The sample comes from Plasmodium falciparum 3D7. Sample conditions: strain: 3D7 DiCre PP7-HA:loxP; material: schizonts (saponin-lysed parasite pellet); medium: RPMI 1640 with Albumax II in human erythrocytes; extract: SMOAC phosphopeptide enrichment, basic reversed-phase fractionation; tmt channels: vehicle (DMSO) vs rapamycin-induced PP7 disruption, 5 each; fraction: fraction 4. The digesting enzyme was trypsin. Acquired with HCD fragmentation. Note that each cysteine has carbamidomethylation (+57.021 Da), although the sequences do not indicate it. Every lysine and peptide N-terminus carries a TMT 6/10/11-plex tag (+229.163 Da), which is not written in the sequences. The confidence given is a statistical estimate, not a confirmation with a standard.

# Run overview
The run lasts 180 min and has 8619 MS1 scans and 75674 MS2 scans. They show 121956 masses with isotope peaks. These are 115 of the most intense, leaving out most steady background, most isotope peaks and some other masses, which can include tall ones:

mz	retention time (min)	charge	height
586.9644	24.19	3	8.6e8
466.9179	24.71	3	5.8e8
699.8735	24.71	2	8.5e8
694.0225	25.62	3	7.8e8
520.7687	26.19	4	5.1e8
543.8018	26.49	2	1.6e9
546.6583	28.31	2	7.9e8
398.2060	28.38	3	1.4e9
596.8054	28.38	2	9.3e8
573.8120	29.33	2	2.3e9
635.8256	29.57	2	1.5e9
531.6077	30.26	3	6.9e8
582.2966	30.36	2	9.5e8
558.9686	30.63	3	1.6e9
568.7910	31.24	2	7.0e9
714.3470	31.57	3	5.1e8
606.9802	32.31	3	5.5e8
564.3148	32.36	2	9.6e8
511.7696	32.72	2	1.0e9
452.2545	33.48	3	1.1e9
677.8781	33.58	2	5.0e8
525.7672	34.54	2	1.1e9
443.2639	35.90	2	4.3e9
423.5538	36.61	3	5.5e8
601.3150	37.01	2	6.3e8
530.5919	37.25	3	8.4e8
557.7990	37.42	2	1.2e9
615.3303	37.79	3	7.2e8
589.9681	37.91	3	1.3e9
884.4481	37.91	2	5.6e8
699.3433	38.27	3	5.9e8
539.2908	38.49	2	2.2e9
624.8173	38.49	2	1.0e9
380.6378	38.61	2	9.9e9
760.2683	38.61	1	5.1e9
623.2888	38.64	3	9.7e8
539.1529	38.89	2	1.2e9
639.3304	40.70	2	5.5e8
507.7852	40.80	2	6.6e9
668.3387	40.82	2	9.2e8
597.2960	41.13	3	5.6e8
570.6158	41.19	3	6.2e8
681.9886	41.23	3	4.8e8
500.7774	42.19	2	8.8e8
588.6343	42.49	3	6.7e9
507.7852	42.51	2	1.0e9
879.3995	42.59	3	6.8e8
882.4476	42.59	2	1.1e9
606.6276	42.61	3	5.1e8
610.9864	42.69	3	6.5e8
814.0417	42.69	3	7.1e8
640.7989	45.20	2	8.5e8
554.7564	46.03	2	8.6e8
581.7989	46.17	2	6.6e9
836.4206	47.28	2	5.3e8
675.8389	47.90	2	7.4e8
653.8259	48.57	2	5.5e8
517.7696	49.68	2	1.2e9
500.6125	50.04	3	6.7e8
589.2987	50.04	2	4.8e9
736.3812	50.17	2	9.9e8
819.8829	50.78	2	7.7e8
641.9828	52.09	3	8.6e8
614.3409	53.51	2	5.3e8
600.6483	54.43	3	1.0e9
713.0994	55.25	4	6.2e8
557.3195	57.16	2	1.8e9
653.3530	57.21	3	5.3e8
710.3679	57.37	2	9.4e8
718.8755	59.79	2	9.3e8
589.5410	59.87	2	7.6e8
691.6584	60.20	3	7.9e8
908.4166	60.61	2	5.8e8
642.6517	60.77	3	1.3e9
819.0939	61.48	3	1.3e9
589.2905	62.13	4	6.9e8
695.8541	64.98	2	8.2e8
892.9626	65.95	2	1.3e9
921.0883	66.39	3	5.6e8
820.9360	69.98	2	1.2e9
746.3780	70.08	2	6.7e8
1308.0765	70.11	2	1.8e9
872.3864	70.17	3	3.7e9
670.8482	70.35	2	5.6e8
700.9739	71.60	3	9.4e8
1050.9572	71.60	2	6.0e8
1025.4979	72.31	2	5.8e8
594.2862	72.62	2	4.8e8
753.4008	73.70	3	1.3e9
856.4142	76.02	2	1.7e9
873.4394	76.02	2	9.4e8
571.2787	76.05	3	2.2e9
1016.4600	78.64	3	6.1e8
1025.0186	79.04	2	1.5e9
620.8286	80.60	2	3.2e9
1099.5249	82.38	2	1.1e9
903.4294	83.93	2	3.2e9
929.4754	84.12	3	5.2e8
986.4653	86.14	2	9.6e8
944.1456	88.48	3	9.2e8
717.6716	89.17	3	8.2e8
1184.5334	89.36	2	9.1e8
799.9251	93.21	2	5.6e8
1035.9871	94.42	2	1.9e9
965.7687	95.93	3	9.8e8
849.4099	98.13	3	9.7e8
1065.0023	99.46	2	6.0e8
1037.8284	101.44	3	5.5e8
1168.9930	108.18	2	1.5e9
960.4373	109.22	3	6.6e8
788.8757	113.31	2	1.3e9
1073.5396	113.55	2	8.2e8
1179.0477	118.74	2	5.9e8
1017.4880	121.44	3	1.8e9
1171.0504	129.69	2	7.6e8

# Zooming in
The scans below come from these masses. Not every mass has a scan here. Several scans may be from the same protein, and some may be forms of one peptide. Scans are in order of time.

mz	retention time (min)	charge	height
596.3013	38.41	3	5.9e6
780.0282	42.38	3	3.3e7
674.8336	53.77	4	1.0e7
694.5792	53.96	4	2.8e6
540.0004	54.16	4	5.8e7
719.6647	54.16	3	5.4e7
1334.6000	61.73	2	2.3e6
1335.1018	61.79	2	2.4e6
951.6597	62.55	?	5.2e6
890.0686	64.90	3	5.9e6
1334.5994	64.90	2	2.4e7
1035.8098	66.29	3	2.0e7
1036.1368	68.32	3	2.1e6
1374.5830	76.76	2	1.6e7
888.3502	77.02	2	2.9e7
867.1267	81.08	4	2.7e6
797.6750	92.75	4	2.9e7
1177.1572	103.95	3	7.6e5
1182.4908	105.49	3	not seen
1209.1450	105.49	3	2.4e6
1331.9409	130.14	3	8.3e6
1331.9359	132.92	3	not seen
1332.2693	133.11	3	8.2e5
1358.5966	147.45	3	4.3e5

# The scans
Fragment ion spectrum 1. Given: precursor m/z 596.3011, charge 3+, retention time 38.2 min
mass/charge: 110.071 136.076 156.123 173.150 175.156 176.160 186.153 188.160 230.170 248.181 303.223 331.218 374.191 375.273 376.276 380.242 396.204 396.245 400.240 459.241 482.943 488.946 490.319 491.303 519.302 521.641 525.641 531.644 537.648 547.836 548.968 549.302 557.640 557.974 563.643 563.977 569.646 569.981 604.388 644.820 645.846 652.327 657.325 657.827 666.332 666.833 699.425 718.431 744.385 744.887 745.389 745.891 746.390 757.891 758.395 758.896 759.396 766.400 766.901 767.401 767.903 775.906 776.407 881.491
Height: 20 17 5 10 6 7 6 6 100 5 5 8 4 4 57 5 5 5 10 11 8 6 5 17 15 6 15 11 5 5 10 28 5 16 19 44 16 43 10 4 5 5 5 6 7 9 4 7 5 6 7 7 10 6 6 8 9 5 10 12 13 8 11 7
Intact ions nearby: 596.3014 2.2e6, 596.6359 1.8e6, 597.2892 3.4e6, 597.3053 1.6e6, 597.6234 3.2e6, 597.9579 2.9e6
Assignment: TS[Phospho]HDRYNLDK (prob. 95%)
From: Adenylyl cyclase beta (PF3D7_0802600, C0H4R1)
Ion assignments: 110.071 -> immonium H; 136.076 -> immonium Y; 230.170 -> intact tag; 303.223 -> a1+; 331.218 -> b1+; 376.276 -> y1+; 400.240 -> b2-H3PO4+; 491.303 -> y2+; 519.302 -> y6++; 563.643 -> p-H3PO4+++; 604.388 -> y3+; 652.327 -> b4-H3PO4+; 657.325 -> b9-H3PO4++; 657.827 -> b9-H3PO4++ isotope; 718.431 -> y4+; 881.491 -> y5+

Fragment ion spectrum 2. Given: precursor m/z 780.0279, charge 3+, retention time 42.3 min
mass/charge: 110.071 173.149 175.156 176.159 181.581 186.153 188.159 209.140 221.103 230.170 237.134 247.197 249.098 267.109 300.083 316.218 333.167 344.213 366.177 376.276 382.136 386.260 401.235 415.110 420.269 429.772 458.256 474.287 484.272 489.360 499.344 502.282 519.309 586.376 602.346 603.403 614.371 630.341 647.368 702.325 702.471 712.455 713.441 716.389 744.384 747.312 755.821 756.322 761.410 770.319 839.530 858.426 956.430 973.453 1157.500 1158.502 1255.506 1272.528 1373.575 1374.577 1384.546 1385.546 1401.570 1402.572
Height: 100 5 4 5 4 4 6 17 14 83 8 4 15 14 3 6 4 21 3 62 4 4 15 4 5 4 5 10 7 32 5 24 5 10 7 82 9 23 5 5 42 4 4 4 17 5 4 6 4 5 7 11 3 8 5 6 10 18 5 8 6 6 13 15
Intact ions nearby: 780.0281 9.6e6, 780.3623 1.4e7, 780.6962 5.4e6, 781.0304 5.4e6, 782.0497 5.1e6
Assignment: NGTQNNDS[Phospho]DDEHVNLK (prob. 99%)
From: Adenylyl cyclase beta (PF3D7_0802600, C0H4R1)
Ion assignments: 110.071 -> immonium H; 209.140 -> int(HV-CO); 230.170 -> intact tag; 237.134 -> int(HV); 249.098 -> int(EH-H2O); 267.109 -> int(EH); 316.218 -> a1+; 344.213 -> b1+; 366.177 -> int(EHV); 376.276 -> y1+; 382.136 -> int(DEH); 401.235 -> b2+; 420.269 -> y5++; 474.287 -> a3+; 484.272 -> b3-H2O+; 489.360 -> y2+; 502.282 -> b3+; 586.376 -> y3-NH3+; 602.346 -> a4+; 603.403 -> y3+; 630.341 -> b4+; 702.471 -> y4+; 716.389 -> a5+; 744.384 -> b5+; 839.530 -> y5+; 858.426 -> b6+; 956.430 -> b7-NH3+; 973.453 -> b7+; 1157.500 -> b9-H3PO4+; 1158.502 -> b9-H3PO4+ isotope; 1272.528 -> b10-H3PO4+; 1401.570 -> b11-H3PO4+; 1402.572 -> b11-H3PO4+ isotope

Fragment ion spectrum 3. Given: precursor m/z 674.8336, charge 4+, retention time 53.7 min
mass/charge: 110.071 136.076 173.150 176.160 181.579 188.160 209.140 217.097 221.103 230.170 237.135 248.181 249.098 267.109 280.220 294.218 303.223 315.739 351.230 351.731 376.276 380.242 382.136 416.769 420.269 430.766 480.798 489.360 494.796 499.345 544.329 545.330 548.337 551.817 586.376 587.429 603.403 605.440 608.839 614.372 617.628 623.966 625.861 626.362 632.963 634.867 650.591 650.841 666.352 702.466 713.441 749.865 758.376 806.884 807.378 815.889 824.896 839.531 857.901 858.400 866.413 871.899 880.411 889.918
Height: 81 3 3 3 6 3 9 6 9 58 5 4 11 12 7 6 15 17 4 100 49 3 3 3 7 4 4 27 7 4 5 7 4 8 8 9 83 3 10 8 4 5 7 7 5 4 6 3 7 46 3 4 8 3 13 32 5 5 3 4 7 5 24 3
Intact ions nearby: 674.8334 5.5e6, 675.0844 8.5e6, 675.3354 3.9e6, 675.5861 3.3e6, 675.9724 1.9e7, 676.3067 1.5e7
Relative to scan 2, this peptide measures about 358.24 Da heavier. Recurring here: scan 2's y1+, y2+, y3+, y5+ and y5++.
Assignment: KN[Deamidated]GT[Phospho]QNNDSDDEHVNLK (prob. 80%)
From: Adenylyl cyclase beta (PF3D7_0802600, C0H4R1), if the peptide is right
Ion assignments: 110.071 -> immonium H; 209.140 -> int(HV-CO); 230.170 -> intact tag; 237.135 -> int(HV); 249.098 -> int(EH-H2O); 267.109 -> int(EH); 294.218 -> b1++; 351.731 -> b2++; 376.276 -> y1+; 380.242 -> b3++; 382.136 -> int(DEH); 420.269 -> y5++; 489.360 -> y2+; 586.376 -> y3-NH3+; 587.429 -> b1+; 603.403 -> y3+; 758.376 -> b10-H3PO4++; 815.889 -> b11-H3PO4++; 839.531 -> y5+; 880.411 -> b12-H3PO4++

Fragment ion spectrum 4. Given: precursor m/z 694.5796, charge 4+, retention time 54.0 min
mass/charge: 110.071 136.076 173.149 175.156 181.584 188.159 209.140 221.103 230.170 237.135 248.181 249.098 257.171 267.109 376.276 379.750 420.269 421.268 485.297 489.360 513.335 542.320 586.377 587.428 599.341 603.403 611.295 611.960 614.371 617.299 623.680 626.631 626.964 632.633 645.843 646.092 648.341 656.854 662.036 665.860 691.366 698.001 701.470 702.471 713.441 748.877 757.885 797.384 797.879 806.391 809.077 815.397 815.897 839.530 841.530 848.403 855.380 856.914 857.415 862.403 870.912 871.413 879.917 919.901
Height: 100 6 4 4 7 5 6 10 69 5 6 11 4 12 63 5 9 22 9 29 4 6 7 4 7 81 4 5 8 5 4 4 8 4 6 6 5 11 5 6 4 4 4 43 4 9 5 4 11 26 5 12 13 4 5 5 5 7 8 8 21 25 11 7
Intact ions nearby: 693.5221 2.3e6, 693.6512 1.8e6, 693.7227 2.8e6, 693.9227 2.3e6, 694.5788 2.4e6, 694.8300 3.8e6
Against scan 2, the neutral mass is about 437.23 Da heavier. Shared peaks include scan 2's y1+, y2+, y3+, y4+, y5+ and y5++.
Assignment: KNGT[Phospho]QNNDS[Phospho]DDEHVNLK (prob. 99%)
From: Adenylyl cyclase beta (PF3D7_0802600, C0H4R1)
Ion assignments: 110.071 -> immonium H; 209.140 -> int(HV-CO); 230.170 -> intact tag; 237.135 -> int(HV); 249.098 -> int(EH-H2O); 267.109 -> int(EH); 376.276 -> y1+; 379.750 -> b3++; 420.269 -> y5++; 421.268 -> b4-H3PO4++; 485.297 -> b5-H3PO4++; 489.360 -> y2+; 542.320 -> b6-H3PO4++; 586.377 -> y3-NH3+; 587.428 -> b1+; 599.341 -> b7-H3PO4++; 603.403 -> y3+; 656.854 -> b8-H3PO4++; 701.470 -> b2+; 702.471 -> y4+; 839.530 -> y5+; 841.530 -> b4-H3PO4+; 855.380 -> b11-H3PO4++; 919.901 -> b12-H3PO4++

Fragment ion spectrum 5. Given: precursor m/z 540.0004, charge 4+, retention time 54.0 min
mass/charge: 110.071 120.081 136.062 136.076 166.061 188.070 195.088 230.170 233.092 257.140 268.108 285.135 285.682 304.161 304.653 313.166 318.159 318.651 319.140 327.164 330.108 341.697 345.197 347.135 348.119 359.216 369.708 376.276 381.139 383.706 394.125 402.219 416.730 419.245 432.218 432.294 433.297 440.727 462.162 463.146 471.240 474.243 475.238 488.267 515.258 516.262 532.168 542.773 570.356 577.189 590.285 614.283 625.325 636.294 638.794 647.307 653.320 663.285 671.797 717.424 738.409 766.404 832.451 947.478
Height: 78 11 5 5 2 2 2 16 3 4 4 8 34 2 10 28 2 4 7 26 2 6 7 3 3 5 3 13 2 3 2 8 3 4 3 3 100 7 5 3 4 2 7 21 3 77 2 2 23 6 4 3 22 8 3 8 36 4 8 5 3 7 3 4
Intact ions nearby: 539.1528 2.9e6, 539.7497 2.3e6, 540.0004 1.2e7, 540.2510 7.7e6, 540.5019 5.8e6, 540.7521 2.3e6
Assignment: DGNHINS[Phospho]YDDFHGK (prob. 99%)
From: Adenylyl cyclase beta (PF3D7_0802600, C0H4R1)
Ion assignments: 110.071 -> immonium H; 120.081 -> immonium F; 136.076 -> immonium Y; 195.088 -> int(HG); 230.170 -> intact tag; 257.140 -> int(FH-CO); 285.135 -> int(FH); 285.682 -> y3++; 318.159 -> b4-H2O++; 318.651 -> b4-NH3++; 327.164 -> b4++; 345.197 -> b1+; 359.216 -> y4++; 376.276 -> y1+; 383.706 -> b5++; 394.125 -> int(YDD); 402.219 -> b2+; 416.730 -> y5++; 432.218 -> b6-NH3++; 433.297 -> y2+; 440.727 -> b6++; 474.243 -> y6++; 475.238 -> b7-H3PO4++; 488.267 -> a3+; 516.262 -> b3+; 570.356 -> y3+; 590.285 -> y8-H3PO4++; 614.283 -> b9-H3PO4++; 625.325 -> a4+; 636.294 -> b4-NH3+; 647.307 -> y9-H3PO4++; 653.320 -> b4+; 671.797 -> b10-H3PO4++; 717.424 -> y4+; 738.409 -> a5+; 766.404 -> b5+; 832.451 -> y5+; 947.478 -> y6+

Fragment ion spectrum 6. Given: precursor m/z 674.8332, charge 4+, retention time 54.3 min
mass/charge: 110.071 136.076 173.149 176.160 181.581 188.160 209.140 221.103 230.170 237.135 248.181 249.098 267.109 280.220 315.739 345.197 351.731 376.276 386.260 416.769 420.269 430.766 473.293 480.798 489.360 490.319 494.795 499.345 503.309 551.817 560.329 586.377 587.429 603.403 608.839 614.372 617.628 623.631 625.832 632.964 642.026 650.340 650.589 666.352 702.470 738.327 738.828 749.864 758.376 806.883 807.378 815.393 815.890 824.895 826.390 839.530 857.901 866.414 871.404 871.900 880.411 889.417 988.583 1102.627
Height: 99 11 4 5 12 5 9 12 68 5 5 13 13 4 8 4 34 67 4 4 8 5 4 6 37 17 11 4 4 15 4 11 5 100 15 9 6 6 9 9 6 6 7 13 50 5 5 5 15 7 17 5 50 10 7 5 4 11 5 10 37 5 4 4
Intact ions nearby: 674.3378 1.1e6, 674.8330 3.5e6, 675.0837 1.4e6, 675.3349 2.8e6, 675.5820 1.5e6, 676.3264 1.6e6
Relative to scan 4, the neutral mass is about 78.99 Da lighter. The peaks in common include scan 4's b1+, y1+, y2+, y3+, y4+, y5+ and y5++.
Assignment: KN[Deamidated]GTQNNDS[Phospho]DDEHVNLK (prob. 90%)
From: Adenylyl cyclase beta (PF3D7_0802600, C0H4R1)
Ion assignments: 110.071 -> immonium H; 209.140 -> int(HV-CO); 230.170 -> intact tag; 237.135 -> int(HV); 249.098 -> int(EH-H2O); 267.109 -> int(EH); 351.731 -> b2++; 376.276 -> y1+; 420.269 -> y5++; 430.766 -> b4++; 489.360 -> y2+; 494.795 -> b5++; 551.817 -> b6++; 586.377 -> y3-NH3+; 587.429 -> b1+; 603.403 -> y3+; 608.839 -> b7++; 650.340 -> p-H3PO4++++; 650.589 -> p-H3PO4++++ isotope; 666.352 -> b8++; 702.470 -> y4+; 758.376 -> b10-H3PO4++; 815.890 -> b11-H3PO4++; 839.530 -> y5+; 880.411 -> b12-H3PO4++; 988.583 -> b5+; 1102.627 -> b6+

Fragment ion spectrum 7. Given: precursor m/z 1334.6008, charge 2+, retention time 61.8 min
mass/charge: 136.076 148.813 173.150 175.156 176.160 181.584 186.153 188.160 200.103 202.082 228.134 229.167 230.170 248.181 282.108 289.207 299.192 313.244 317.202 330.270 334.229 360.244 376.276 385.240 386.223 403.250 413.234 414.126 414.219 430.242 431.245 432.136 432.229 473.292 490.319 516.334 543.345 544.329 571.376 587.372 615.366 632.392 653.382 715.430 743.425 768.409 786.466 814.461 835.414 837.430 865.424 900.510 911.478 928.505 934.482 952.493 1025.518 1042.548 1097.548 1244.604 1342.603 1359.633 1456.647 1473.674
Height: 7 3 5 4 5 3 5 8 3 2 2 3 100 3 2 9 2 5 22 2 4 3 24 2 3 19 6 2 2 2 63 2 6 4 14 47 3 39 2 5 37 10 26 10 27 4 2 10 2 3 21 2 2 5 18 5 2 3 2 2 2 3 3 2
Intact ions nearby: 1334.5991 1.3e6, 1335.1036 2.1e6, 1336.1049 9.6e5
Assignment: SNIAQANNSDDNYPS[Phospho]DYNK (prob. 85%); or SNIAQANNSDDNY[Phospho]PSDYNK (prob. 10%)
Positional isomers that this scan does not fully resolve.
From: Adenylyl cyclase beta (PF3D7_0802600, C0H4R1)
Ion assignments for the first candidate: 136.076 -> immonium Y; 200.103 -> int(AQ); 202.082 -> int(NS); 228.134 -> int(NI); 230.170 -> intact tag; 289.207 -> a1+; 317.202 -> b1+; 376.276 -> y1+; 403.250 -> a2+; 413.234 -> b2-H2O+; 414.219 -> b2-NH3+; 431.245 -> b2+; 432.136 -> int(NSDD); 473.292 -> y2-NH3+; 490.319 -> y2+; 516.334 -> a3+; 544.329 -> b3+; 587.372 -> a4+; 615.366 -> b4+; 653.382 -> y3+; 715.430 -> a5+; 743.425 -> b5+; 768.409 -> y4+; 786.466 -> a6+; 814.461 -> b6+; 837.430 -> y5-H3PO4+; 900.510 -> a7+; 911.478 -> b7-NH3+; 928.505 -> b7+; 934.482 -> y6-H3PO4+; 1025.518 -> b8-NH3+; 1042.548 -> b8+; 1097.548 -> y7-H3PO4+; 1244.604 -> b10+; 1342.603 -> b11-NH3+; 1359.633 -> b11+; 1456.647 -> b12-NH3+; 1473.674 -> b12+

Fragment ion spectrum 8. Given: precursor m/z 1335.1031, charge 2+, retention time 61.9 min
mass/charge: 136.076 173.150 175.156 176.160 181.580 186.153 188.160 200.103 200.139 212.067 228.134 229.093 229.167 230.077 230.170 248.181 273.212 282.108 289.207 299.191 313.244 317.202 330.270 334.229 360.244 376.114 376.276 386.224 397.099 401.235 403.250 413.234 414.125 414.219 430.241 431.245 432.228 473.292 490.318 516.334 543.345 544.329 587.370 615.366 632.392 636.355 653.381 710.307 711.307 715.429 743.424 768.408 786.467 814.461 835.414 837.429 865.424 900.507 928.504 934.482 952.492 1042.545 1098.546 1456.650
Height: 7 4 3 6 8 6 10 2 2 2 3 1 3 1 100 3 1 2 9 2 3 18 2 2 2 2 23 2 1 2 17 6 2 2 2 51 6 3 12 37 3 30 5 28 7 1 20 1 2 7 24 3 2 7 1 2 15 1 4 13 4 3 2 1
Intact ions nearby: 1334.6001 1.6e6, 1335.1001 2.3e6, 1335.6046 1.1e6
Assignment: SNIAQANNS[Phospho]DDNYPSDYNK isolated at M+1 (prob. 40%); or SNIAQANNSDDNY[Phospho]PSDYNK isolated at M+1 (prob. 30%); or SNIAQANNSDDNYPS[Phospho]DYNK isolated at M+1 (prob. 30%)
Positional isomers that this scan does not fully resolve.
From: Adenylyl cyclase beta (PF3D7_0802600, C0H4R1)
Ion assignments for the first candidate: 136.076 -> immonium Y; 200.103 -> int(AQ); 200.139 -> int(NI-CO); 228.134 -> int(NI); 229.093 -> int(NN); 230.077 -> int(DN); 230.170 -> intact tag; 289.207 -> a1+; 317.202 -> b1+; 376.276 -> y1+; 403.250 -> a2+; 413.234 -> b2-H2O+; 414.219 -> b2-NH3+; 431.245 -> b2+; 473.292 -> y2-NH3+; 490.318 -> y2+; 516.334 -> a3+; 544.329 -> b3+; 587.370 -> a4+; 615.366 -> b4+; 636.355 -> y3-NH3+; 653.381 -> y3+; 715.429 -> a5+; 743.424 -> b5+; 768.408 -> y4+; 786.467 -> a6+; 814.461 -> b6+; 837.429 -> y5-H2O+; 900.507 -> a7+; 928.504 -> b7+; 934.482 -> y6-H2O+; 952.492 -> y6+; 1042.545 -> b8+

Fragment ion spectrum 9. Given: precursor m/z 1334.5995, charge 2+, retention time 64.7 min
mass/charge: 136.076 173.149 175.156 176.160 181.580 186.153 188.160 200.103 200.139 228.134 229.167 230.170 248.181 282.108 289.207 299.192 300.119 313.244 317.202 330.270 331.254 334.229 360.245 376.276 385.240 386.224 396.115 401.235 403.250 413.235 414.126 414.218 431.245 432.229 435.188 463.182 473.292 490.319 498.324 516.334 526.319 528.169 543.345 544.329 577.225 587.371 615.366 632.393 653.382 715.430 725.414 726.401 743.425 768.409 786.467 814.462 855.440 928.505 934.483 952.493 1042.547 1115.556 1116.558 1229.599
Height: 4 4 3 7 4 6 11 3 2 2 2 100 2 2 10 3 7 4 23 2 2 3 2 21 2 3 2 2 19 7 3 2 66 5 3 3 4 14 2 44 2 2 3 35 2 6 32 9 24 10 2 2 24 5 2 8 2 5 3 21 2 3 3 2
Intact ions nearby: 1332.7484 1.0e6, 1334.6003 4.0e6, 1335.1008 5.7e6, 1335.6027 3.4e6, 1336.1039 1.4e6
The same precursor as scan 7, but 3 min later. A modification may sit on another residue here, which would move the fragments between the two sites. Shared peaks include scan 7's b5+, b6+, b7+, b8+, y1+, y2+, y3+ and y4+.
Assignment: SNIAQANNS[Phospho]DDNYPSDYNK (prob. 99%)
From: Adenylyl cyclase beta (PF3D7_0802600, C0H4R1)
Ion assignments: 136.076 -> immonium Y; 200.103 -> int(AQ); 200.139 -> int(NI-CO); 228.134 -> int(NI); 230.170 -> intact tag; 282.108 -> int(PSD-H2O); 289.207 -> a1+; 300.119 -> int(PSD); 317.202 -> b1+; 376.276 -> y1+; 403.250 -> a2+; 413.235 -> b2-H2O+; 414.218 -> b2-NH3+; 431.245 -> b2+; 463.182 -> int(YPSD); 473.292 -> y2-NH3+; 490.319 -> y2+; 516.334 -> a3+; 526.319 -> b3-H2O+; 544.329 -> b3+; 577.225 -> int(PSDYN); 587.371 -> a4+; 615.366 -> b4+; 653.382 -> y3+; 715.430 -> a5+; 725.414 -> b5-H2O+; 726.401 -> b5-NH3+; 743.425 -> b5+; 768.409 -> y4+; 786.467 -> a6+; 814.462 -> b6+; 855.440 -> y5+; 928.505 -> b7+; 934.483 -> y6-H2O+; 952.493 -> y6+; 1042.547 -> b8+; 1115.556 -> y7+; 1116.558 -> y7+ isotope; 1229.599 -> y8+

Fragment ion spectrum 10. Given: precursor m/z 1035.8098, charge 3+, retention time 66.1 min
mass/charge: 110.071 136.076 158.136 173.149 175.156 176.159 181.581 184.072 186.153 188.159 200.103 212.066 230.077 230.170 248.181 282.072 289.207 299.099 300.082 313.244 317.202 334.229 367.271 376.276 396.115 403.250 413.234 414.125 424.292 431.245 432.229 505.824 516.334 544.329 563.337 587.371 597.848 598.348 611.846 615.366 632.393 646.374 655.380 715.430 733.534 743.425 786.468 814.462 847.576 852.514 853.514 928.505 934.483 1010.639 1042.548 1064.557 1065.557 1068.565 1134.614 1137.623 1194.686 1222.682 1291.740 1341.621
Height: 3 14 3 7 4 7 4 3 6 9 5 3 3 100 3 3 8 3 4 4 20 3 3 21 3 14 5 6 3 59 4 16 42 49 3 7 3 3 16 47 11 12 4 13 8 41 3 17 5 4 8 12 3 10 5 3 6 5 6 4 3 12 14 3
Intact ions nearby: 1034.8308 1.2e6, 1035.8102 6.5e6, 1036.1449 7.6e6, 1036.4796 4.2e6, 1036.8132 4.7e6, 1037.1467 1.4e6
Compared with scan 7, the neutral mass is about 437.22 Da heavier. Shared peaks include that scan's b2+, b3+, b4+, b5+, b6+, b7+, b8+ and y1+.
Assignment: SNIAQANNS[Phospho]DDNYPS[Phospho]DYNKK (prob. 90%); or SNIAQANNSDDNY[Phospho]PS[Phospho]DYNKK (prob. 5%)
Positional isomers that this scan does not fully resolve.
From: Adenylyl cyclase beta (PF3D7_0802600, C0H4R1)
Ion assignments for the first candidate: 136.076 -> immonium Y; 200.103 -> int(AQ); 230.077 -> int(DN); 230.170 -> intact tag; 289.207 -> a1+; 317.202 -> b1+; 367.271 -> y2++; 376.276 -> y1+; 403.250 -> a2+; 413.234 -> b2-H2O+; 424.292 -> y3++; 431.245 -> b2+; 505.824 -> y4++; 516.334 -> a3+; 544.329 -> b3+; 563.337 -> y5++; 587.371 -> a4+; 597.848 -> y6-H3PO4++; 598.348 -> y6-H3PO4++ isotope; 615.366 -> b4+; 646.374 -> y7-H3PO4++; 715.430 -> a5+; 733.534 -> y2+; 743.425 -> b5+; 786.468 -> a6+; 814.462 -> b6+; 847.576 -> y3+; 928.505 -> b7+; 1010.639 -> y4+; 1042.548 -> b8+; 1194.686 -> y6-H3PO4+; 1291.740 -> y7-H3PO4+; 1341.621 -> b11-H3PO4+

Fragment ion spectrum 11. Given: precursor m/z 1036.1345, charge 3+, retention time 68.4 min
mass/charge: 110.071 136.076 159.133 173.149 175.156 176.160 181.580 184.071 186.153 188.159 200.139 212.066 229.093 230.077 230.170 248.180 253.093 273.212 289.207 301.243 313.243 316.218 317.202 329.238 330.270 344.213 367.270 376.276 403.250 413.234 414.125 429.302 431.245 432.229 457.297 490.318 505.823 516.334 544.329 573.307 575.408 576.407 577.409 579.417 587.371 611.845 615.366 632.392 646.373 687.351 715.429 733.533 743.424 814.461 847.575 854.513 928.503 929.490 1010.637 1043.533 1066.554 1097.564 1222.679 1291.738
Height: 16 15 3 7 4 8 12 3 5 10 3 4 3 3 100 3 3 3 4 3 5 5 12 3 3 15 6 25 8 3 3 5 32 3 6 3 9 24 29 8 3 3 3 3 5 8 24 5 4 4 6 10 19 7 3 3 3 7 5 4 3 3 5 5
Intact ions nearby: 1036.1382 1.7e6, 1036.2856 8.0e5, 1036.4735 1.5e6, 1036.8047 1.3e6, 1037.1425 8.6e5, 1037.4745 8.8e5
Assignment: SNIAQAN[Deamidated]NS[Phospho]DDNY[Phospho]PSDYNKK (prob. 35%); or SNIAQANN[Deamidated]S[Phospho]DDNY[Phospho]PSDYNKK (prob. 25%); or SNIAQANNS[Phospho]DDNYPS[Phospho]DYNKK isolated at M+1 (prob. 20%); or SNIAQANNSDDNY[Phospho]PS[Phospho]DYNKK isolated at M+1 (prob. 5%)
From: Adenylyl cyclase beta (PF3D7_0802600, C0H4R1)
Ion assignments for the first candidate: 136.076 -> immonium Y; 230.077 -> int(N[Deamidated]N); 230.170 -> intact tag; 289.207 -> a1+; 317.202 -> b1+; 367.270 -> y2++; 376.276 -> y1+; 403.250 -> a2+; 413.234 -> b2-H2O+; 431.245 -> b2+; 505.823 -> y4++; 516.334 -> a3+; 544.329 -> b3+; 587.371 -> a4+; 615.366 -> b4+; 646.373 -> y7-H2O++; 715.429 -> a5+; 733.533 -> y2+; 743.424 -> b5+; 814.461 -> b6+; 847.575 -> y3+; 929.490 -> b7+; 1010.637 -> y4+; 1043.533 -> b8+; 1291.738 -> y7-H2O+

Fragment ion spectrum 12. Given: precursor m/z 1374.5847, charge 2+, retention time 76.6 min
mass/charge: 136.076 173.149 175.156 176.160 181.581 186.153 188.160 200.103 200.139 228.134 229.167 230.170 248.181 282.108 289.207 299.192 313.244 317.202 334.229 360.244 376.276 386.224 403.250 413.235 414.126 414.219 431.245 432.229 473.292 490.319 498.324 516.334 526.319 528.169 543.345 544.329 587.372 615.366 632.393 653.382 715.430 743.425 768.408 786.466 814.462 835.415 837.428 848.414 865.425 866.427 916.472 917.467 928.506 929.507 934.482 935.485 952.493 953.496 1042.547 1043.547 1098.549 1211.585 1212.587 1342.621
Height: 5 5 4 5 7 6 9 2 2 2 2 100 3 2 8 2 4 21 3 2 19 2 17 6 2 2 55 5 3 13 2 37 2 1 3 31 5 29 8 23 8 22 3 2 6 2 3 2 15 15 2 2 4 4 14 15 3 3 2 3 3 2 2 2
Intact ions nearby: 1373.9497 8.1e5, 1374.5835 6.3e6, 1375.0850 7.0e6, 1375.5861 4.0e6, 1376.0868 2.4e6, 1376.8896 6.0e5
Against scan 7, this peptide measures about 79.97 Da heavier. Shared peaks include scan 7's b5+, b6+, b7+, b8+, y1+, y2+, y3+ and y4+.
Assignment: SNIAQANNS[Phospho]DDNYPS[Phospho]DYNK (prob. 98%)
From: Adenylyl cyclase beta (PF3D7_0802600, C0H4R1)
Ion assignments: 136.076 -> immonium Y; 200.103 -> int(AQ); 200.139 -> int(NI-CO); 228.134 -> int(NI); 230.170 -> intact tag; 289.207 -> a1+; 317.202 -> b1+; 376.276 -> y1+; 403.250 -> a2+; 413.235 -> b2-H2O+; 414.219 -> b2-NH3+; 431.245 -> b2+; 473.292 -> y2-NH3+; 490.319 -> y2+; 516.334 -> a3+; 526.319 -> b3-H2O+; 544.329 -> b3+; 587.372 -> a4+; 615.366 -> b4+; 653.382 -> y3+; 715.430 -> a5+; 743.425 -> b5+; 768.408 -> y4+; 786.466 -> a6+; 814.462 -> b6+; 837.428 -> y5-H3PO4+; 928.506 -> b7+; 929.507 -> b7+ isotope; 934.482 -> y6-H3PO4+; 935.485 -> y6-H3PO4+ isotope; 1042.547 -> b8+; 1043.547 -> b8+ isotope; 1211.585 -> y8-H3PO4+; 1212.587 -> y8-H3PO4+ isotope

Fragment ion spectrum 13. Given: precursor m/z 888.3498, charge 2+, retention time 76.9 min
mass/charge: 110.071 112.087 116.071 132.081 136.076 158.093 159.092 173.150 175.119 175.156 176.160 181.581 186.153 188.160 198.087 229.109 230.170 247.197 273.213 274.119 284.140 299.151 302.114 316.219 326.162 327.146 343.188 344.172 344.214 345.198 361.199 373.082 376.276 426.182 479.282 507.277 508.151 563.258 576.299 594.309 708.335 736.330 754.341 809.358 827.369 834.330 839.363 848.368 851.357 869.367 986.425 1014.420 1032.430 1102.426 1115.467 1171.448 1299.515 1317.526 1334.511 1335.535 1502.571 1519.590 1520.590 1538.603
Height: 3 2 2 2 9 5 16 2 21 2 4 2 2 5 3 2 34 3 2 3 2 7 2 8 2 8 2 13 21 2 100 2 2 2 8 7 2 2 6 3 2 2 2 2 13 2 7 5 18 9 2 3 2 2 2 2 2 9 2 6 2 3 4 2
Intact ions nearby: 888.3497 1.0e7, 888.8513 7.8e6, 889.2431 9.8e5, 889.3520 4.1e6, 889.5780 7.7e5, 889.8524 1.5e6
Assignment: NYS[Phospho]CDYTSDWR (prob. 90%); or NYSCDYT[Phospho]SDWR (prob. 5%)
Positional isomers that this scan does not fully resolve.
From: Adenylyl cyclase beta (PF3D7_0802600, C0H4R1)
Ion assignments for the first candidate: 112.087 -> immonium R-NH3; 136.076 -> immonium Y; 158.093 -> y1-NH3+; 159.092 -> immonium W; 175.119 -> y1+; 230.170 -> intact tag; 274.119 -> int(DW-CO); 302.114 -> int(DW); 316.219 -> a1+; 343.188 -> y2-H2O+; 344.172 -> y2-NH3+; 344.214 -> b1+; 361.199 -> y2+; 479.282 -> a2+; 507.277 -> b2+; 563.258 -> y4+; 576.299 -> b3-H3PO4+; 736.330 -> b4-H3PO4+; 809.358 -> y6-H2O+; 827.369 -> y6+; 839.363 -> p-H3PO4++; 851.357 -> b5-H3PO4+; 1014.420 -> b6-H3PO4+; 1102.426 -> y8+; 1115.467 -> b7-H3PO4+; 1171.448 -> y9-H3PO4+; 1317.526 -> b9-H3PO4+; 1334.511 -> y10-H3PO4+

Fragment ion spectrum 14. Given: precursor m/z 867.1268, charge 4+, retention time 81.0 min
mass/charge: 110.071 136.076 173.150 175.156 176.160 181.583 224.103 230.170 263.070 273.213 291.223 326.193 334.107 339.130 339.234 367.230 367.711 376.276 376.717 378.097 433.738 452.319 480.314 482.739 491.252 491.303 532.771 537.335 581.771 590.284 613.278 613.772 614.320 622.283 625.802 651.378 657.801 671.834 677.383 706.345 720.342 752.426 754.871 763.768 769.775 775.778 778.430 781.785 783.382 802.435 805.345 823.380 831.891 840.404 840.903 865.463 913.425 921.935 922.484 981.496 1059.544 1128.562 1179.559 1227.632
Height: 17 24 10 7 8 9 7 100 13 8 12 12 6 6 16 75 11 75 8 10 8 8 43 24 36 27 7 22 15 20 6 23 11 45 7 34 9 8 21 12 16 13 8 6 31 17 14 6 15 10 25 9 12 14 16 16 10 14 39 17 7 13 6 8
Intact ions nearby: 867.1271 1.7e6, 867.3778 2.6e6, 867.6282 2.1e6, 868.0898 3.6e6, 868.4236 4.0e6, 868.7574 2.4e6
Assignment: HIGNTNDM[Oxidation]DAIYNGPS[Phospho]DVS[Phospho]HGSTWDK (prob. 75%); or HIGNTNDM[Oxidation]DAIY[Phospho]NGPSDVS[Phospho]HGSTWDK (prob. 25%)
Positional isomers that this scan does not fully resolve.
From: Adenylyl cyclase beta (PF3D7_0802600, C0H4R1)
Ion assignments for the first candidate: 110.071 -> immonium H; 136.076 -> immonium Y; 230.170 -> intact tag; 263.070 -> int(DM[Oxidation]); 326.193 -> b4++; 334.107 -> int(M[Oxidation]DA); 339.234 -> a1+; 367.230 -> b1+; 367.711 -> b5-H2O++; 376.276 -> y1+; 376.717 -> b5++; 378.097 -> int(DM[Oxidation]D); 433.738 -> b6++; 452.319 -> a2+; 480.314 -> b2+; 482.739 -> b7-NH3++; 491.252 -> b7++; 491.303 -> y2+; 537.335 -> b3+; 613.278 -> b9-H2O++; 613.772 -> y8++; 614.320 -> y9-H3PO4++; 622.283 -> b9++; 651.378 -> b4+; 657.801 -> b10++; 671.834 -> y10-H3PO4++; 677.383 -> y3+; 752.426 -> b5+; 778.430 -> y4+; 865.463 -> y5+; 922.484 -> y6+; 981.496 -> b7+; 1059.544 -> y7+; 1128.562 -> y8-H3PO4+; 1179.559 -> b9-CH4SO+; 1227.632 -> y9-H3PO4+

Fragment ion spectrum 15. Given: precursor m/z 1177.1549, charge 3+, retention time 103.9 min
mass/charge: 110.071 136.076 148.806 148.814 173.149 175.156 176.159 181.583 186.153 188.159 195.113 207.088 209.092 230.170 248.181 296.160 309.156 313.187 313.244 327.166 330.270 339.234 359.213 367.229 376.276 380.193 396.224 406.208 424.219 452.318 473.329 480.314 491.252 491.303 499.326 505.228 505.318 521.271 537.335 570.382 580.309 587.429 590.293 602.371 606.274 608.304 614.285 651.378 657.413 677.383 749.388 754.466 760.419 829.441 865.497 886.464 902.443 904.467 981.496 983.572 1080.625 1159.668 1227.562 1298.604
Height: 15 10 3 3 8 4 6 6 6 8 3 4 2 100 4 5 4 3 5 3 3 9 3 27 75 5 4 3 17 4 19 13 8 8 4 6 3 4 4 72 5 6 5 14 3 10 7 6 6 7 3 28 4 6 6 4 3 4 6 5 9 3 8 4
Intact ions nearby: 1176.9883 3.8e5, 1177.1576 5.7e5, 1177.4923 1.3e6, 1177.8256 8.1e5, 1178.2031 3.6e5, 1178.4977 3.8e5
Assignment: HIGNTNDMDAIY[Phospho]NGPS[Phospho]DVSHGST[Phospho]WDK (prob. 25%); or HIGNTNDMDAIY[Phospho]NGPSDVS[Phospho]HGST[Phospho]WDK (prob. 20%); or HIGNTNDMDAIYNGPS[Phospho]DVS[Phospho]HGST[Phospho]WDK (prob. 20%); or HIGNTNDMDAIY[Phospho]NGPS[Phospho]DVSHGS[Phospho]TWDK (prob. 10%)
Positional isomers that this scan does not fully resolve.
From: Adenylyl cyclase beta (PF3D7_0802600, C0H4R1), if the peptide is right
Ion assignments for the first candidate: 110.071 -> immonium H; 136.076 -> immonium Y; 230.170 -> intact tag; 339.234 -> a1+; 367.229 -> b1+; 376.276 -> y1+; 452.318 -> a2+; 480.314 -> b2+; 491.252 -> b7++; 491.303 -> y2+; 521.271 -> y7-H3PO4++; 537.335 -> b3+; 614.285 -> b9++; 651.378 -> b4+; 677.383 -> y3+; 760.419 -> y4-H3PO4+; 904.467 -> y6-H3PO4+; 981.496 -> b7+; 1227.562 -> b9+; 1298.604 -> b10+

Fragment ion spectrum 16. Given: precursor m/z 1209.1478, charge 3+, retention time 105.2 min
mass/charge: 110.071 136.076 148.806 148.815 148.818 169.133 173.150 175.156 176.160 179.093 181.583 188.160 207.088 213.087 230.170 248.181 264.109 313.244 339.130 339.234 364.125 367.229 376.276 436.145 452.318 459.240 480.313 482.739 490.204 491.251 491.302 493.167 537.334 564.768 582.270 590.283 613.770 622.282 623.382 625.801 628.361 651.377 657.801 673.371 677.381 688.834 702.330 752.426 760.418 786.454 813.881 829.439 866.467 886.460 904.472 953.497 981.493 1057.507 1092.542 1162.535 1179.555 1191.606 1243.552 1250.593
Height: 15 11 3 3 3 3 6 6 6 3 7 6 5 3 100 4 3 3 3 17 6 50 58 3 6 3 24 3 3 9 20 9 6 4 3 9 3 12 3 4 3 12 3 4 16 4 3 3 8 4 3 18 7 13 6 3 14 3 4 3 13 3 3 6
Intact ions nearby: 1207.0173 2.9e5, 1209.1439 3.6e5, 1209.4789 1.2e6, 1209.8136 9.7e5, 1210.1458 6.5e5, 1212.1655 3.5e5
Assignment: HIGNTNDM[Oxidation]DAIY[Phospho]NGPS[Phospho]DVS[Phospho]HGST[Phospho]WDK (prob. 75%); or HIGNTNDM[Oxidation]DAIY[Phospho]NGPS[Phospho]DVS[Phospho]HGS[Phospho]TWDK (prob. 15%)
Positional isomers that this scan does not fully resolve.
From: Adenylyl cyclase beta (PF3D7_0802600, C0H4R1)
Ion assignments for the first candidate: 110.071 -> immonium H; 136.076 -> immonium Y; 230.170 -> intact tag; 339.234 -> a1+; 367.229 -> b1+; 376.276 -> y1+; 452.318 -> a2+; 480.313 -> b2+; 482.739 -> b7-NH3++; 491.251 -> b7++; 491.302 -> y2+; 537.334 -> b3+; 564.768 -> b8++; 613.770 -> b9-NH3++; 622.282 -> b9++; 623.382 -> a4+; 651.377 -> b4+; 657.801 -> b10++; 677.381 -> y3+; 752.426 -> b5+; 760.418 -> y4-H3PO4+; 866.467 -> b6+; 904.472 -> y6-H3PO4+; 953.497 -> a7+; 981.493 -> b7+; 1179.555 -> b9-CH4SO+; 1243.552 -> b9+; 1250.593 -> b10-CH4SO+

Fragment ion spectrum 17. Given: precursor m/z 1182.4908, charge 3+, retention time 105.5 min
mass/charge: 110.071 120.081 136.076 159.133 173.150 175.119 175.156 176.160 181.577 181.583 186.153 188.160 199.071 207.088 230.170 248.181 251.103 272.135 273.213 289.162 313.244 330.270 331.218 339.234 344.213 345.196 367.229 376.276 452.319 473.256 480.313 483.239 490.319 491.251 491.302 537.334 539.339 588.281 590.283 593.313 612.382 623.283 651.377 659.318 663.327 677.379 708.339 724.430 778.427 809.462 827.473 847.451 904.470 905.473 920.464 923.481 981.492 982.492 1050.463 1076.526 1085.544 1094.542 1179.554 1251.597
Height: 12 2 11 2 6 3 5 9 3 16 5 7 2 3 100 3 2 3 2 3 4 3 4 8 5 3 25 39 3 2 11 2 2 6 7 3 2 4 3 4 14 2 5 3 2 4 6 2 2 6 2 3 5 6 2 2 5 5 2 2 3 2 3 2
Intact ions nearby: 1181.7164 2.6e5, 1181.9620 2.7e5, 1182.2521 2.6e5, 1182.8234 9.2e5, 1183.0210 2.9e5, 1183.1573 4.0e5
Assignment: HIGNTNDM[Oxidation]DAIY[Phospho]NGPS[Phospho]DVSHGS[Phospho]TWDK (prob. 30%); or HIGNTNDM[Oxidation]DAIY[Phospho]NGPSDVS[Phospho]HGS[Phospho]TWDK (prob. 25%); or HIGNTNDM[Oxidation]DAIYNGPS[Phospho]DVS[Phospho]HGS[Phospho]TWDK (prob. 25%)
Positional isomers that this scan does not fully resolve.
From: Adenylyl cyclase beta (PF3D7_0802600, C0H4R1)
Ion assignments for the first candidate: 110.071 -> immonium H; 136.076 -> immonium Y; 230.170 -> intact tag; 339.234 -> a1+; 367.229 -> b1+; 376.276 -> y1+; 452.319 -> a2+; 480.313 -> b2+; 491.251 -> b7++; 491.302 -> y2+; 537.334 -> b3+; 651.377 -> b4+; 677.379 -> y3+; 778.427 -> y4+; 847.451 -> y5-H3PO4+; 904.470 -> y6-H3PO4+; 981.492 -> b7+; 982.492 -> b7+ isotope; 1179.554 -> b9-CH4SO+

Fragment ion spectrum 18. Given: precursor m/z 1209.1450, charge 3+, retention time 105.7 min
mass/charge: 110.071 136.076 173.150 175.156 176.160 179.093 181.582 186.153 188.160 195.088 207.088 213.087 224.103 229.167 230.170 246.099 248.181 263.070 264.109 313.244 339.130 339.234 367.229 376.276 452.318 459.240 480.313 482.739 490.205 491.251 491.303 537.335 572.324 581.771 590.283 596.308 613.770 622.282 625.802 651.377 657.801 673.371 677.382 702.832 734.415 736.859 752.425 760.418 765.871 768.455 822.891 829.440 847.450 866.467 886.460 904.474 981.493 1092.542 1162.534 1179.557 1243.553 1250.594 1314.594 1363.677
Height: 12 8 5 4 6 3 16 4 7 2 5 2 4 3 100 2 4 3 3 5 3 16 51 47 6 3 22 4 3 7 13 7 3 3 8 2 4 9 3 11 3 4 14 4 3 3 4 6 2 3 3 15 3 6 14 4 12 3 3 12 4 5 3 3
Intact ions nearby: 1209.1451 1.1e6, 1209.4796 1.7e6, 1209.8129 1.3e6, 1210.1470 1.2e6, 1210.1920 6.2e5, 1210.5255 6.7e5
Assignment: HIGNTNDM[Oxidation]DAIY[Phospho]NGPS[Phospho]DVS[Phospho]HGST[Phospho]WDK (prob. 80%); or HIGNTNDM[Oxidation]DAIY[Phospho]NGPS[Phospho]DVS[Phospho]HGS[Phospho]TWDK (prob. 15%)
Positional isomers that this scan does not fully resolve.
From: Adenylyl cyclase beta (PF3D7_0802600, C0H4R1)
Ion assignments for the first candidate: 110.071 -> immonium H; 136.076 -> immonium Y; 195.088 -> int(HG); 230.170 -> intact tag; 263.070 -> int(DM[Oxidation]); 339.234 -> a1+; 367.229 -> b1+; 376.276 -> y1+; 452.318 -> a2+; 480.313 -> b2+; 482.739 -> b7-NH3++; 491.251 -> b7++; 491.303 -> y2+; 537.335 -> b3+; 613.770 -> b9-NH3++; 622.282 -> b9++; 651.377 -> b4+; 657.801 -> b10++; 677.382 -> y3+; 734.415 -> b5-H2O+; 752.425 -> b5+; 760.418 -> y4-H3PO4+; 847.450 -> y5-H3PO4+; 866.467 -> b6+; 904.474 -> y6-H3PO4+; 981.493 -> b7+; 1179.557 -> b9-CH4SO+; 1243.553 -> b9+; 1250.594 -> b10-CH4SO+; 1314.594 -> b10+; 1363.677 -> b11-CH4SO+

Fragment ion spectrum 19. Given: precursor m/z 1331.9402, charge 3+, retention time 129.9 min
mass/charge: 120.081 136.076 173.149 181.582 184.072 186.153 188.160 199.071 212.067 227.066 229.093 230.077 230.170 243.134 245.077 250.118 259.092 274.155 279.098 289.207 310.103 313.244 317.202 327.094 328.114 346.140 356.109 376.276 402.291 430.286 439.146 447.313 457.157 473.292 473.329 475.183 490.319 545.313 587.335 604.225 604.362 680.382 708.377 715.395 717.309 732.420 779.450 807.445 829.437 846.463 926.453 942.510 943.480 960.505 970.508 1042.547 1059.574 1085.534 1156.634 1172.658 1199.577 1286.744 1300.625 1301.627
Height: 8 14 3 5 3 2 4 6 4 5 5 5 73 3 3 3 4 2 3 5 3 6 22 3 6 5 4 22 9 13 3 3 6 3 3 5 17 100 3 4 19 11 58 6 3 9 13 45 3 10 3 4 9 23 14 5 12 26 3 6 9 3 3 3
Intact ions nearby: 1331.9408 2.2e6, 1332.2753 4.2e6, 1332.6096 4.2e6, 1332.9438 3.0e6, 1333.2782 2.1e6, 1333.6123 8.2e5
Assignment: SIDYVYDNTS[Phospho]NDNNYFTDEELLVNNQNNK (prob. 55%); or SIDYVYDNTSNDNNYFT[Phospho]DEELLVNNQNNK (prob. 30%); or SIDYVYDNTSNDNNY[Phospho]FTDEELLVNNQNNK (prob. 15%)
Positional isomers that this scan does not fully resolve.
From: Adenylyl cyclase beta (PF3D7_0802600, C0H4R1)
Ion assignments for the first candidate: 120.081 -> immonium F; 136.076 -> immonium Y; 227.066 -> int(DE-H2O); 229.093 -> int(NN); 230.077 -> int(DN); 230.170 -> intact tag; 243.134 -> int(EL); 245.077 -> int(DE); 259.092 -> int(EE); 279.098 -> int(DY); 289.207 -> a1+; 317.202 -> b1+; 376.276 -> y1+; 402.291 -> a2+; 430.286 -> b2+; 473.292 -> y2-NH3+; 490.319 -> y2+; 545.313 -> b3+; 587.335 -> y3-NH3+; 604.362 -> y3+; 680.382 -> a4+; 708.377 -> b4+; 715.395 -> y4-NH3+; 732.420 -> y4+; 779.450 -> a5+; 807.445 -> b5+; 829.437 -> y5-NH3+; 846.463 -> y5+; 942.510 -> a6+; 943.480 -> y6-NH3+; 960.505 -> y6+; 970.508 -> b6+; 1042.547 -> y7-NH3+; 1059.574 -> y7+; 1085.534 -> b7+; 1172.658 -> y8+; 1199.577 -> b8+; 1300.625 -> b9+; 1301.627 -> b9+ isotope

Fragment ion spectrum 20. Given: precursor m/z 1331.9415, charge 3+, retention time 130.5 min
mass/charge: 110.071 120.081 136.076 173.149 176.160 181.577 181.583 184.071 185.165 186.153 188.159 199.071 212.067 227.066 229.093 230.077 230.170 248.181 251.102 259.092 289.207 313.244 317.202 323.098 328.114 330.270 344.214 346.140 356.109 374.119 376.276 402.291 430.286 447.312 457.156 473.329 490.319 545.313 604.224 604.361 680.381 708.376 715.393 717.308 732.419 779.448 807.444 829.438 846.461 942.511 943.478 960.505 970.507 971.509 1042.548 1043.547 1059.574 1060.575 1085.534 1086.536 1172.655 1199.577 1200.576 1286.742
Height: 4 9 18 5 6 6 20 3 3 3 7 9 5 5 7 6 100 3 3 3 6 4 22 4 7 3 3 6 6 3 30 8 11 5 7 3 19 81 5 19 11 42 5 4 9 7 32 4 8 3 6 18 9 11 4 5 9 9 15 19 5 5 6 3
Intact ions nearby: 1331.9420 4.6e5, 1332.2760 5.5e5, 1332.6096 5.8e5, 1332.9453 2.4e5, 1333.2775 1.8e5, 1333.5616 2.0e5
Assignment: SIDYVYDNTS[Phospho]NDNNYFTDEELLVNNQNNK (prob. 40%); or SIDYVYDNT[Phospho]SNDNNYFTDEELLVNNQNNK (prob. 25%); or SIDYVYDNTSNDNNYFT[Phospho]DEELLVNNQNNK (prob. 20%); or SIDYVYDNTSNDNNY[Phospho]FTDEELLVNNQNNK (prob. 10%)
Positional isomers that this scan does not fully resolve.
From: Adenylyl cyclase beta (PF3D7_0802600, C0H4R1)
Ion assignments for the first candidate: 120.081 -> immonium F; 136.076 -> immonium Y; 229.093 -> int(NN); 230.077 -> int(DN); 230.170 -> intact tag; 259.092 -> int(EE); 289.207 -> a1+; 317.202 -> b1+; 356.109 -> int(DEE-H2O); 374.119 -> int(DEE); 376.276 -> y1+; 402.291 -> a2+; 430.286 -> b2+; 490.319 -> y2+; 545.313 -> b3+; 604.361 -> y3+; 680.381 -> a4+; 708.376 -> b4+; 715.393 -> y4-NH3+; 732.419 -> y4+; 779.448 -> a5+; 807.444 -> b5+; 829.438 -> y5-NH3+; 846.461 -> y5+; 942.511 -> a6+; 943.478 -> y6-NH3+; 960.505 -> y6+; 970.507 -> b6+; 1042.548 -> y7-NH3+; 1043.547 -> y7-NH3+ isotope; 1059.574 -> y7+; 1060.575 -> y7+ isotope; 1085.534 -> b7+; 1086.536 -> b7+ isotope; 1172.655 -> y8+; 1199.577 -> b8+; 1200.576 -> b8+ isotope

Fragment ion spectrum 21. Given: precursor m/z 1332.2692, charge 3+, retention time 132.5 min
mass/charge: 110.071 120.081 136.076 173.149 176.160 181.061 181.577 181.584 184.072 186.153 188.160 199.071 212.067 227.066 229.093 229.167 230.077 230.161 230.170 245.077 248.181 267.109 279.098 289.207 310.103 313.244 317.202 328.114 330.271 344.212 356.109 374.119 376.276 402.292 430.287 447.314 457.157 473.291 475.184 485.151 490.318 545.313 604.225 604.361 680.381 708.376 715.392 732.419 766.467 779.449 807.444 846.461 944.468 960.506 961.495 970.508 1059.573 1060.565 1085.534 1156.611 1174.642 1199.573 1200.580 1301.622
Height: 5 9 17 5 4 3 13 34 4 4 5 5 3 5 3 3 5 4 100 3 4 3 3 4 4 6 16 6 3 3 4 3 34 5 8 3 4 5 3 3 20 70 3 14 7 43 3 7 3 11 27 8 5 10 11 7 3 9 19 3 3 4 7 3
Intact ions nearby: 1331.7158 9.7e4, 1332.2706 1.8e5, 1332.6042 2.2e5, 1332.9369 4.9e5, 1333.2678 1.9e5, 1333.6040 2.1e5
Assignment: SIDYVYDNT[Phospho]SNDNNYFTDEELLVN[Deamidated]NQNNK (prob. 35%); or SIDYVYDNT[Phospho]SNDN[Deamidated]NYFTDEELLVNNQNNK (prob. 10%); or SIDYVYDNT[Phospho]SN[Deamidated]DNNYFTDEELLVNNQNNK (prob. 10%); or SIDYVYDNT[Phospho]SNDNN[Deamidated]YFTDEELLVNNQNNK (prob. 10%)
From: Adenylyl cyclase beta (PF3D7_0802600, C0H4R1), if the peptide is right
Ion assignments for the first candidate: 120.081 -> immonium F; 136.076 -> immonium Y; 227.066 -> int(DE-H2O); 229.093 -> int(NN); 230.077 -> int(DN); 230.170 -> intact tag; 245.077 -> int(DE); 279.098 -> int(DY); 289.207 -> a1+; 317.202 -> b1+; 356.109 -> int(DEE-H2O); 374.119 -> int(DEE); 376.276 -> y1+; 402.292 -> a2+; 430.287 -> b2+; 473.291 -> y2-NH3+; 490.318 -> y2+; 545.313 -> b3+; 604.361 -> y3+; 680.381 -> a4+; 708.376 -> b4+; 715.392 -> y4-NH3+; 732.419 -> y4+; 779.449 -> a5+; 807.444 -> b5+; 846.461 -> y5+; 944.468 -> y6-NH3+; 961.495 -> y6+; 970.508 -> b6+; 1060.565 -> y7+; 1085.534 -> b7+; 1156.611 -> y8-NH3+; 1199.573 -> b8+

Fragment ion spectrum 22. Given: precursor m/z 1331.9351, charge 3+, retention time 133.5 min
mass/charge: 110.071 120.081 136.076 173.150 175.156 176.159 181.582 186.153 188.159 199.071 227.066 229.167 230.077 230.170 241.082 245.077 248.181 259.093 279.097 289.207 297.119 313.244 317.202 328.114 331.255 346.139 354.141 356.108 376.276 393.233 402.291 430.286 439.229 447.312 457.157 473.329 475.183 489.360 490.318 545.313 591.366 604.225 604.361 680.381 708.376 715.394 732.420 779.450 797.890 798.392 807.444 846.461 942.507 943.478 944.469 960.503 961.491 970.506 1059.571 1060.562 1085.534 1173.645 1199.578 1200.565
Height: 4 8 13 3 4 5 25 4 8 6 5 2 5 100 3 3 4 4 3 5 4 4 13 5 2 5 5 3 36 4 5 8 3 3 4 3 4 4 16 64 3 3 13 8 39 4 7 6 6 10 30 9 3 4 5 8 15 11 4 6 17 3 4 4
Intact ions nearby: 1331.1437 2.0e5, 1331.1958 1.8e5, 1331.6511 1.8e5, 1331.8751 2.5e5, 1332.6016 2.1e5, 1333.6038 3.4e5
Assignment: SIDYVYDNTS[Phospho]NDNNYFTDEELLVNNQNNK (prob. 35%); or SIDYVYDNT[Phospho]SNDNNYFTDEELLVNNQNNK (prob. 30%); or SIDYVYDNTSNDNNYFT[Phospho]DEELLVNNQNNK (prob. 20%); or SIDYVYDNTSNDNNY[Phospho]FTDEELLVNNQNNK (prob. 10%)
Positional isomers that this scan does not fully resolve.
From: Adenylyl cyclase beta (PF3D7_0802600, C0H4R1)
Ion assignments for the first candidate: 120.081 -> immonium F; 136.076 -> immonium Y; 227.066 -> int(DE-H2O); 230.077 -> int(DN); 230.170 -> intact tag; 241.082 -> int(EE-H2O); 245.077 -> int(DE); 259.093 -> int(EE); 279.097 -> int(DY); 289.207 -> a1+; 317.202 -> b1+; 376.276 -> y1+; 402.291 -> a2+; 430.286 -> b2+; 490.318 -> y2+; 545.313 -> b3+; 604.361 -> y3+; 680.381 -> a4+; 708.376 -> b4+; 715.394 -> y4-NH3+; 732.420 -> y4+; 779.450 -> a5+; 807.444 -> b5+; 846.461 -> y5+; 942.507 -> a6+; 943.478 -> y6-NH3+; 960.503 -> y6+; 970.506 -> b6+; 1059.571 -> y7+; 1085.534 -> b7+; 1199.578 -> b8+

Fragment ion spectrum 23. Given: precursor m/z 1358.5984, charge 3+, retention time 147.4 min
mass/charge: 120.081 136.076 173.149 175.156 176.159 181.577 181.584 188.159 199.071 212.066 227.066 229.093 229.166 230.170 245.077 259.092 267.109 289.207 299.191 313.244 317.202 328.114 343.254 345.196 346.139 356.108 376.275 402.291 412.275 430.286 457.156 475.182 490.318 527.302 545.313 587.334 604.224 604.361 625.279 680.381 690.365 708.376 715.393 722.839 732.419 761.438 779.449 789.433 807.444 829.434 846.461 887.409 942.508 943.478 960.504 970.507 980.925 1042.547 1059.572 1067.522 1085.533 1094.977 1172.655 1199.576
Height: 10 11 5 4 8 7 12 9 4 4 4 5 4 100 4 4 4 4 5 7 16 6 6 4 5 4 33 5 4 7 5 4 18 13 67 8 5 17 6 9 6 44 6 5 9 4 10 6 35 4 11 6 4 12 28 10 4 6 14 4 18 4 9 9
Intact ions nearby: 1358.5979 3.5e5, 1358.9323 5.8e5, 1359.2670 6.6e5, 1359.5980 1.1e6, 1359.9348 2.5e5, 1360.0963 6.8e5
Assignment: SIDYVYDNT[Phospho]S[Phospho]NDNNYFTDEELLVNNQNNK (prob. 30%); or SIDYVYDNT[Phospho]SNDNNYFT[Phospho]DEELLVNNQNNK (prob. 20%); or SIDYVYDNTS[Phospho]NDNNYFT[Phospho]DEELLVNNQNNK (prob. 20%); or SIDYVYDNT[Phospho]SNDNNY[Phospho]FTDEELLVNNQNNK (prob. 10%)
Positional isomers that this scan does not fully resolve.
From: Adenylyl cyclase beta (PF3D7_0802600, C0H4R1), if the peptide is right
Ion assignments for the first candidate: 120.081 -> immonium F; 136.076 -> immonium Y; 227.066 -> int(DE-H2O); 229.093 -> int(NN); 230.170 -> intact tag; 245.077 -> int(DE); 259.092 -> int(EE); 289.207 -> a1+; 317.202 -> b1+; 376.275 -> y1+; 402.291 -> a2+; 412.275 -> b2-H2O+; 430.286 -> b2+; 490.318 -> y2+; 527.302 -> b3-H2O+; 545.313 -> b3+; 587.334 -> y3-NH3+; 604.361 -> y3+; 680.381 -> a4+; 690.365 -> b4-H2O+; 708.376 -> b4+; 715.393 -> y4-NH3+; 732.419 -> y4+; 779.449 -> a5+; 789.433 -> b5-H2O+; 807.444 -> b5+; 829.434 -> y5-NH3+; 846.461 -> y5+; 942.508 -> a6+; 943.478 -> y6-NH3+; 960.504 -> y6+; 970.507 -> b6+; 1042.547 -> y7-NH3+; 1059.572 -> y7+; 1067.522 -> b7-H2O+; 1085.533 -> b7+; 1172.655 -> y8+; 1199.576 -> b8+

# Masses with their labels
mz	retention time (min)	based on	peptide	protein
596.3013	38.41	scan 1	TS[Phospho]HDRYNLDK	Adenylyl cyclase beta (C0H4R1)
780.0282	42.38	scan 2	NGTQNNDS[Phospho]DDEHVNLK	Adenylyl cyclase beta (C0H4R1)
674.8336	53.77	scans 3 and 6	KN[Deamidated]GTQNNDS[Phospho]DDEHVNLK	Adenylyl cyclase beta (C0H4R1)
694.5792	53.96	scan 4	KNGT[Phospho]QNNDS[Phospho]DDEHVNLK	Adenylyl cyclase beta (C0H4R1)
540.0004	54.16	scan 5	DGNHINS[Phospho]YDDFHGK	Adenylyl cyclase beta (C0H4R1)
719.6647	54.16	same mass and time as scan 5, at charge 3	DGNHINS[Phospho]YDDFHGK	Adenylyl cyclase beta (C0H4R1)
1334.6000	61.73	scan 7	SNIAQANNSDDNYPS[Phospho]DYNK (site uncertain)	Adenylyl cyclase beta (C0H4R1)
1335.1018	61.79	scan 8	SNIAQANNS[Phospho]DDNYPSDYNK isolated at M+1 (site uncertain)	Adenylyl cyclase beta (C0H4R1)
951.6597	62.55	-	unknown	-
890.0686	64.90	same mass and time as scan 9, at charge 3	SNIAQANNS[Phospho]DDNYPSDYNK	Adenylyl cyclase beta (C0H4R1)
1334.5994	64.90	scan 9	SNIAQANNS[Phospho]DDNYPSDYNK	Adenylyl cyclase beta (C0H4R1)
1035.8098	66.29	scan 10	SNIAQANNS[Phospho]DDNYPS[Phospho]DYNKK (site uncertain)	Adenylyl cyclase beta (C0H4R1)
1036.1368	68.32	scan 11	SNIAQAN[Deamidated]NS[Phospho]DDNY[Phospho]PSDYNKK (modification uncertain)	Adenylyl cyclase beta (C0H4R1)
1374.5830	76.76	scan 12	SNIAQANNS[Phospho]DDNYPS[Phospho]DYNK	Adenylyl cyclase beta (C0H4R1)
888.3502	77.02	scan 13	NYS[Phospho]CDYTSDWR (site uncertain)	Adenylyl cyclase beta (C0H4R1)
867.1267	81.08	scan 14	HIGNTNDM[Oxidation]DAIYNGPS[Phospho]DVS[Phospho]HGSTWDK (site uncertain)	Adenylyl cyclase beta (C0H4R1)
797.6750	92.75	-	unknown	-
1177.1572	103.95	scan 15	HIGNTNDMDAIY[Phospho]NGPS[Phospho]DVSHGST[Phospho]WDK (only a guess)	Adenylyl cyclase beta (C0H4R1), if the peptide is right
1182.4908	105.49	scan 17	HIGNTNDM[Oxidation]DAIY[Phospho]NGPS[Phospho]DVSHGS[Phospho]TWDK (site uncertain)	Adenylyl cyclase beta (C0H4R1)
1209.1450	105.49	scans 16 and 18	HIGNTNDM[Oxidation]DAIY[Phospho]NGPS[Phospho]DVS[Phospho]HGST[Phospho]WDK (site uncertain)	Adenylyl cyclase beta (C0H4R1)
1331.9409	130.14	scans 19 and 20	SIDYVYDNTS[Phospho]NDNNYFTDEELLVNNQNNK (site uncertain)	Adenylyl cyclase beta (C0H4R1)
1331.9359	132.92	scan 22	SIDYVYDNTS[Phospho]NDNNYFTDEELLVNNQNNK (site uncertain)	Adenylyl cyclase beta (C0H4R1)
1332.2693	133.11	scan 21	SIDYVYDNT[Phospho]SNDNNYFTDEELLVN[Deamidated]NQNNK (only a guess)	Adenylyl cyclase beta (C0H4R1), if the peptide is right
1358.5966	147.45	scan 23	SIDYVYDNT[Phospho]S[Phospho]NDNNYFTDEELLVNNQNNK (only a guess)	Adenylyl cyclase beta (C0H4R1), if the peptide is right

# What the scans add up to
- Scans 1, 2, 4, 5, 6, 7, 8, 9, 10, 11, 12, 13, 14, 16, 17, 18, 19, 20 and 22: 9 peptides of Adenylyl cyclase beta (PF3D7_0802600, C0H4R1). These scans cover residues 29-39, 189-205, 209-218, 276-295, 786-814, 955-968 and 1255-1280 of its 2279 residues. Scans 3, 15, 21 and 23 may belong here too.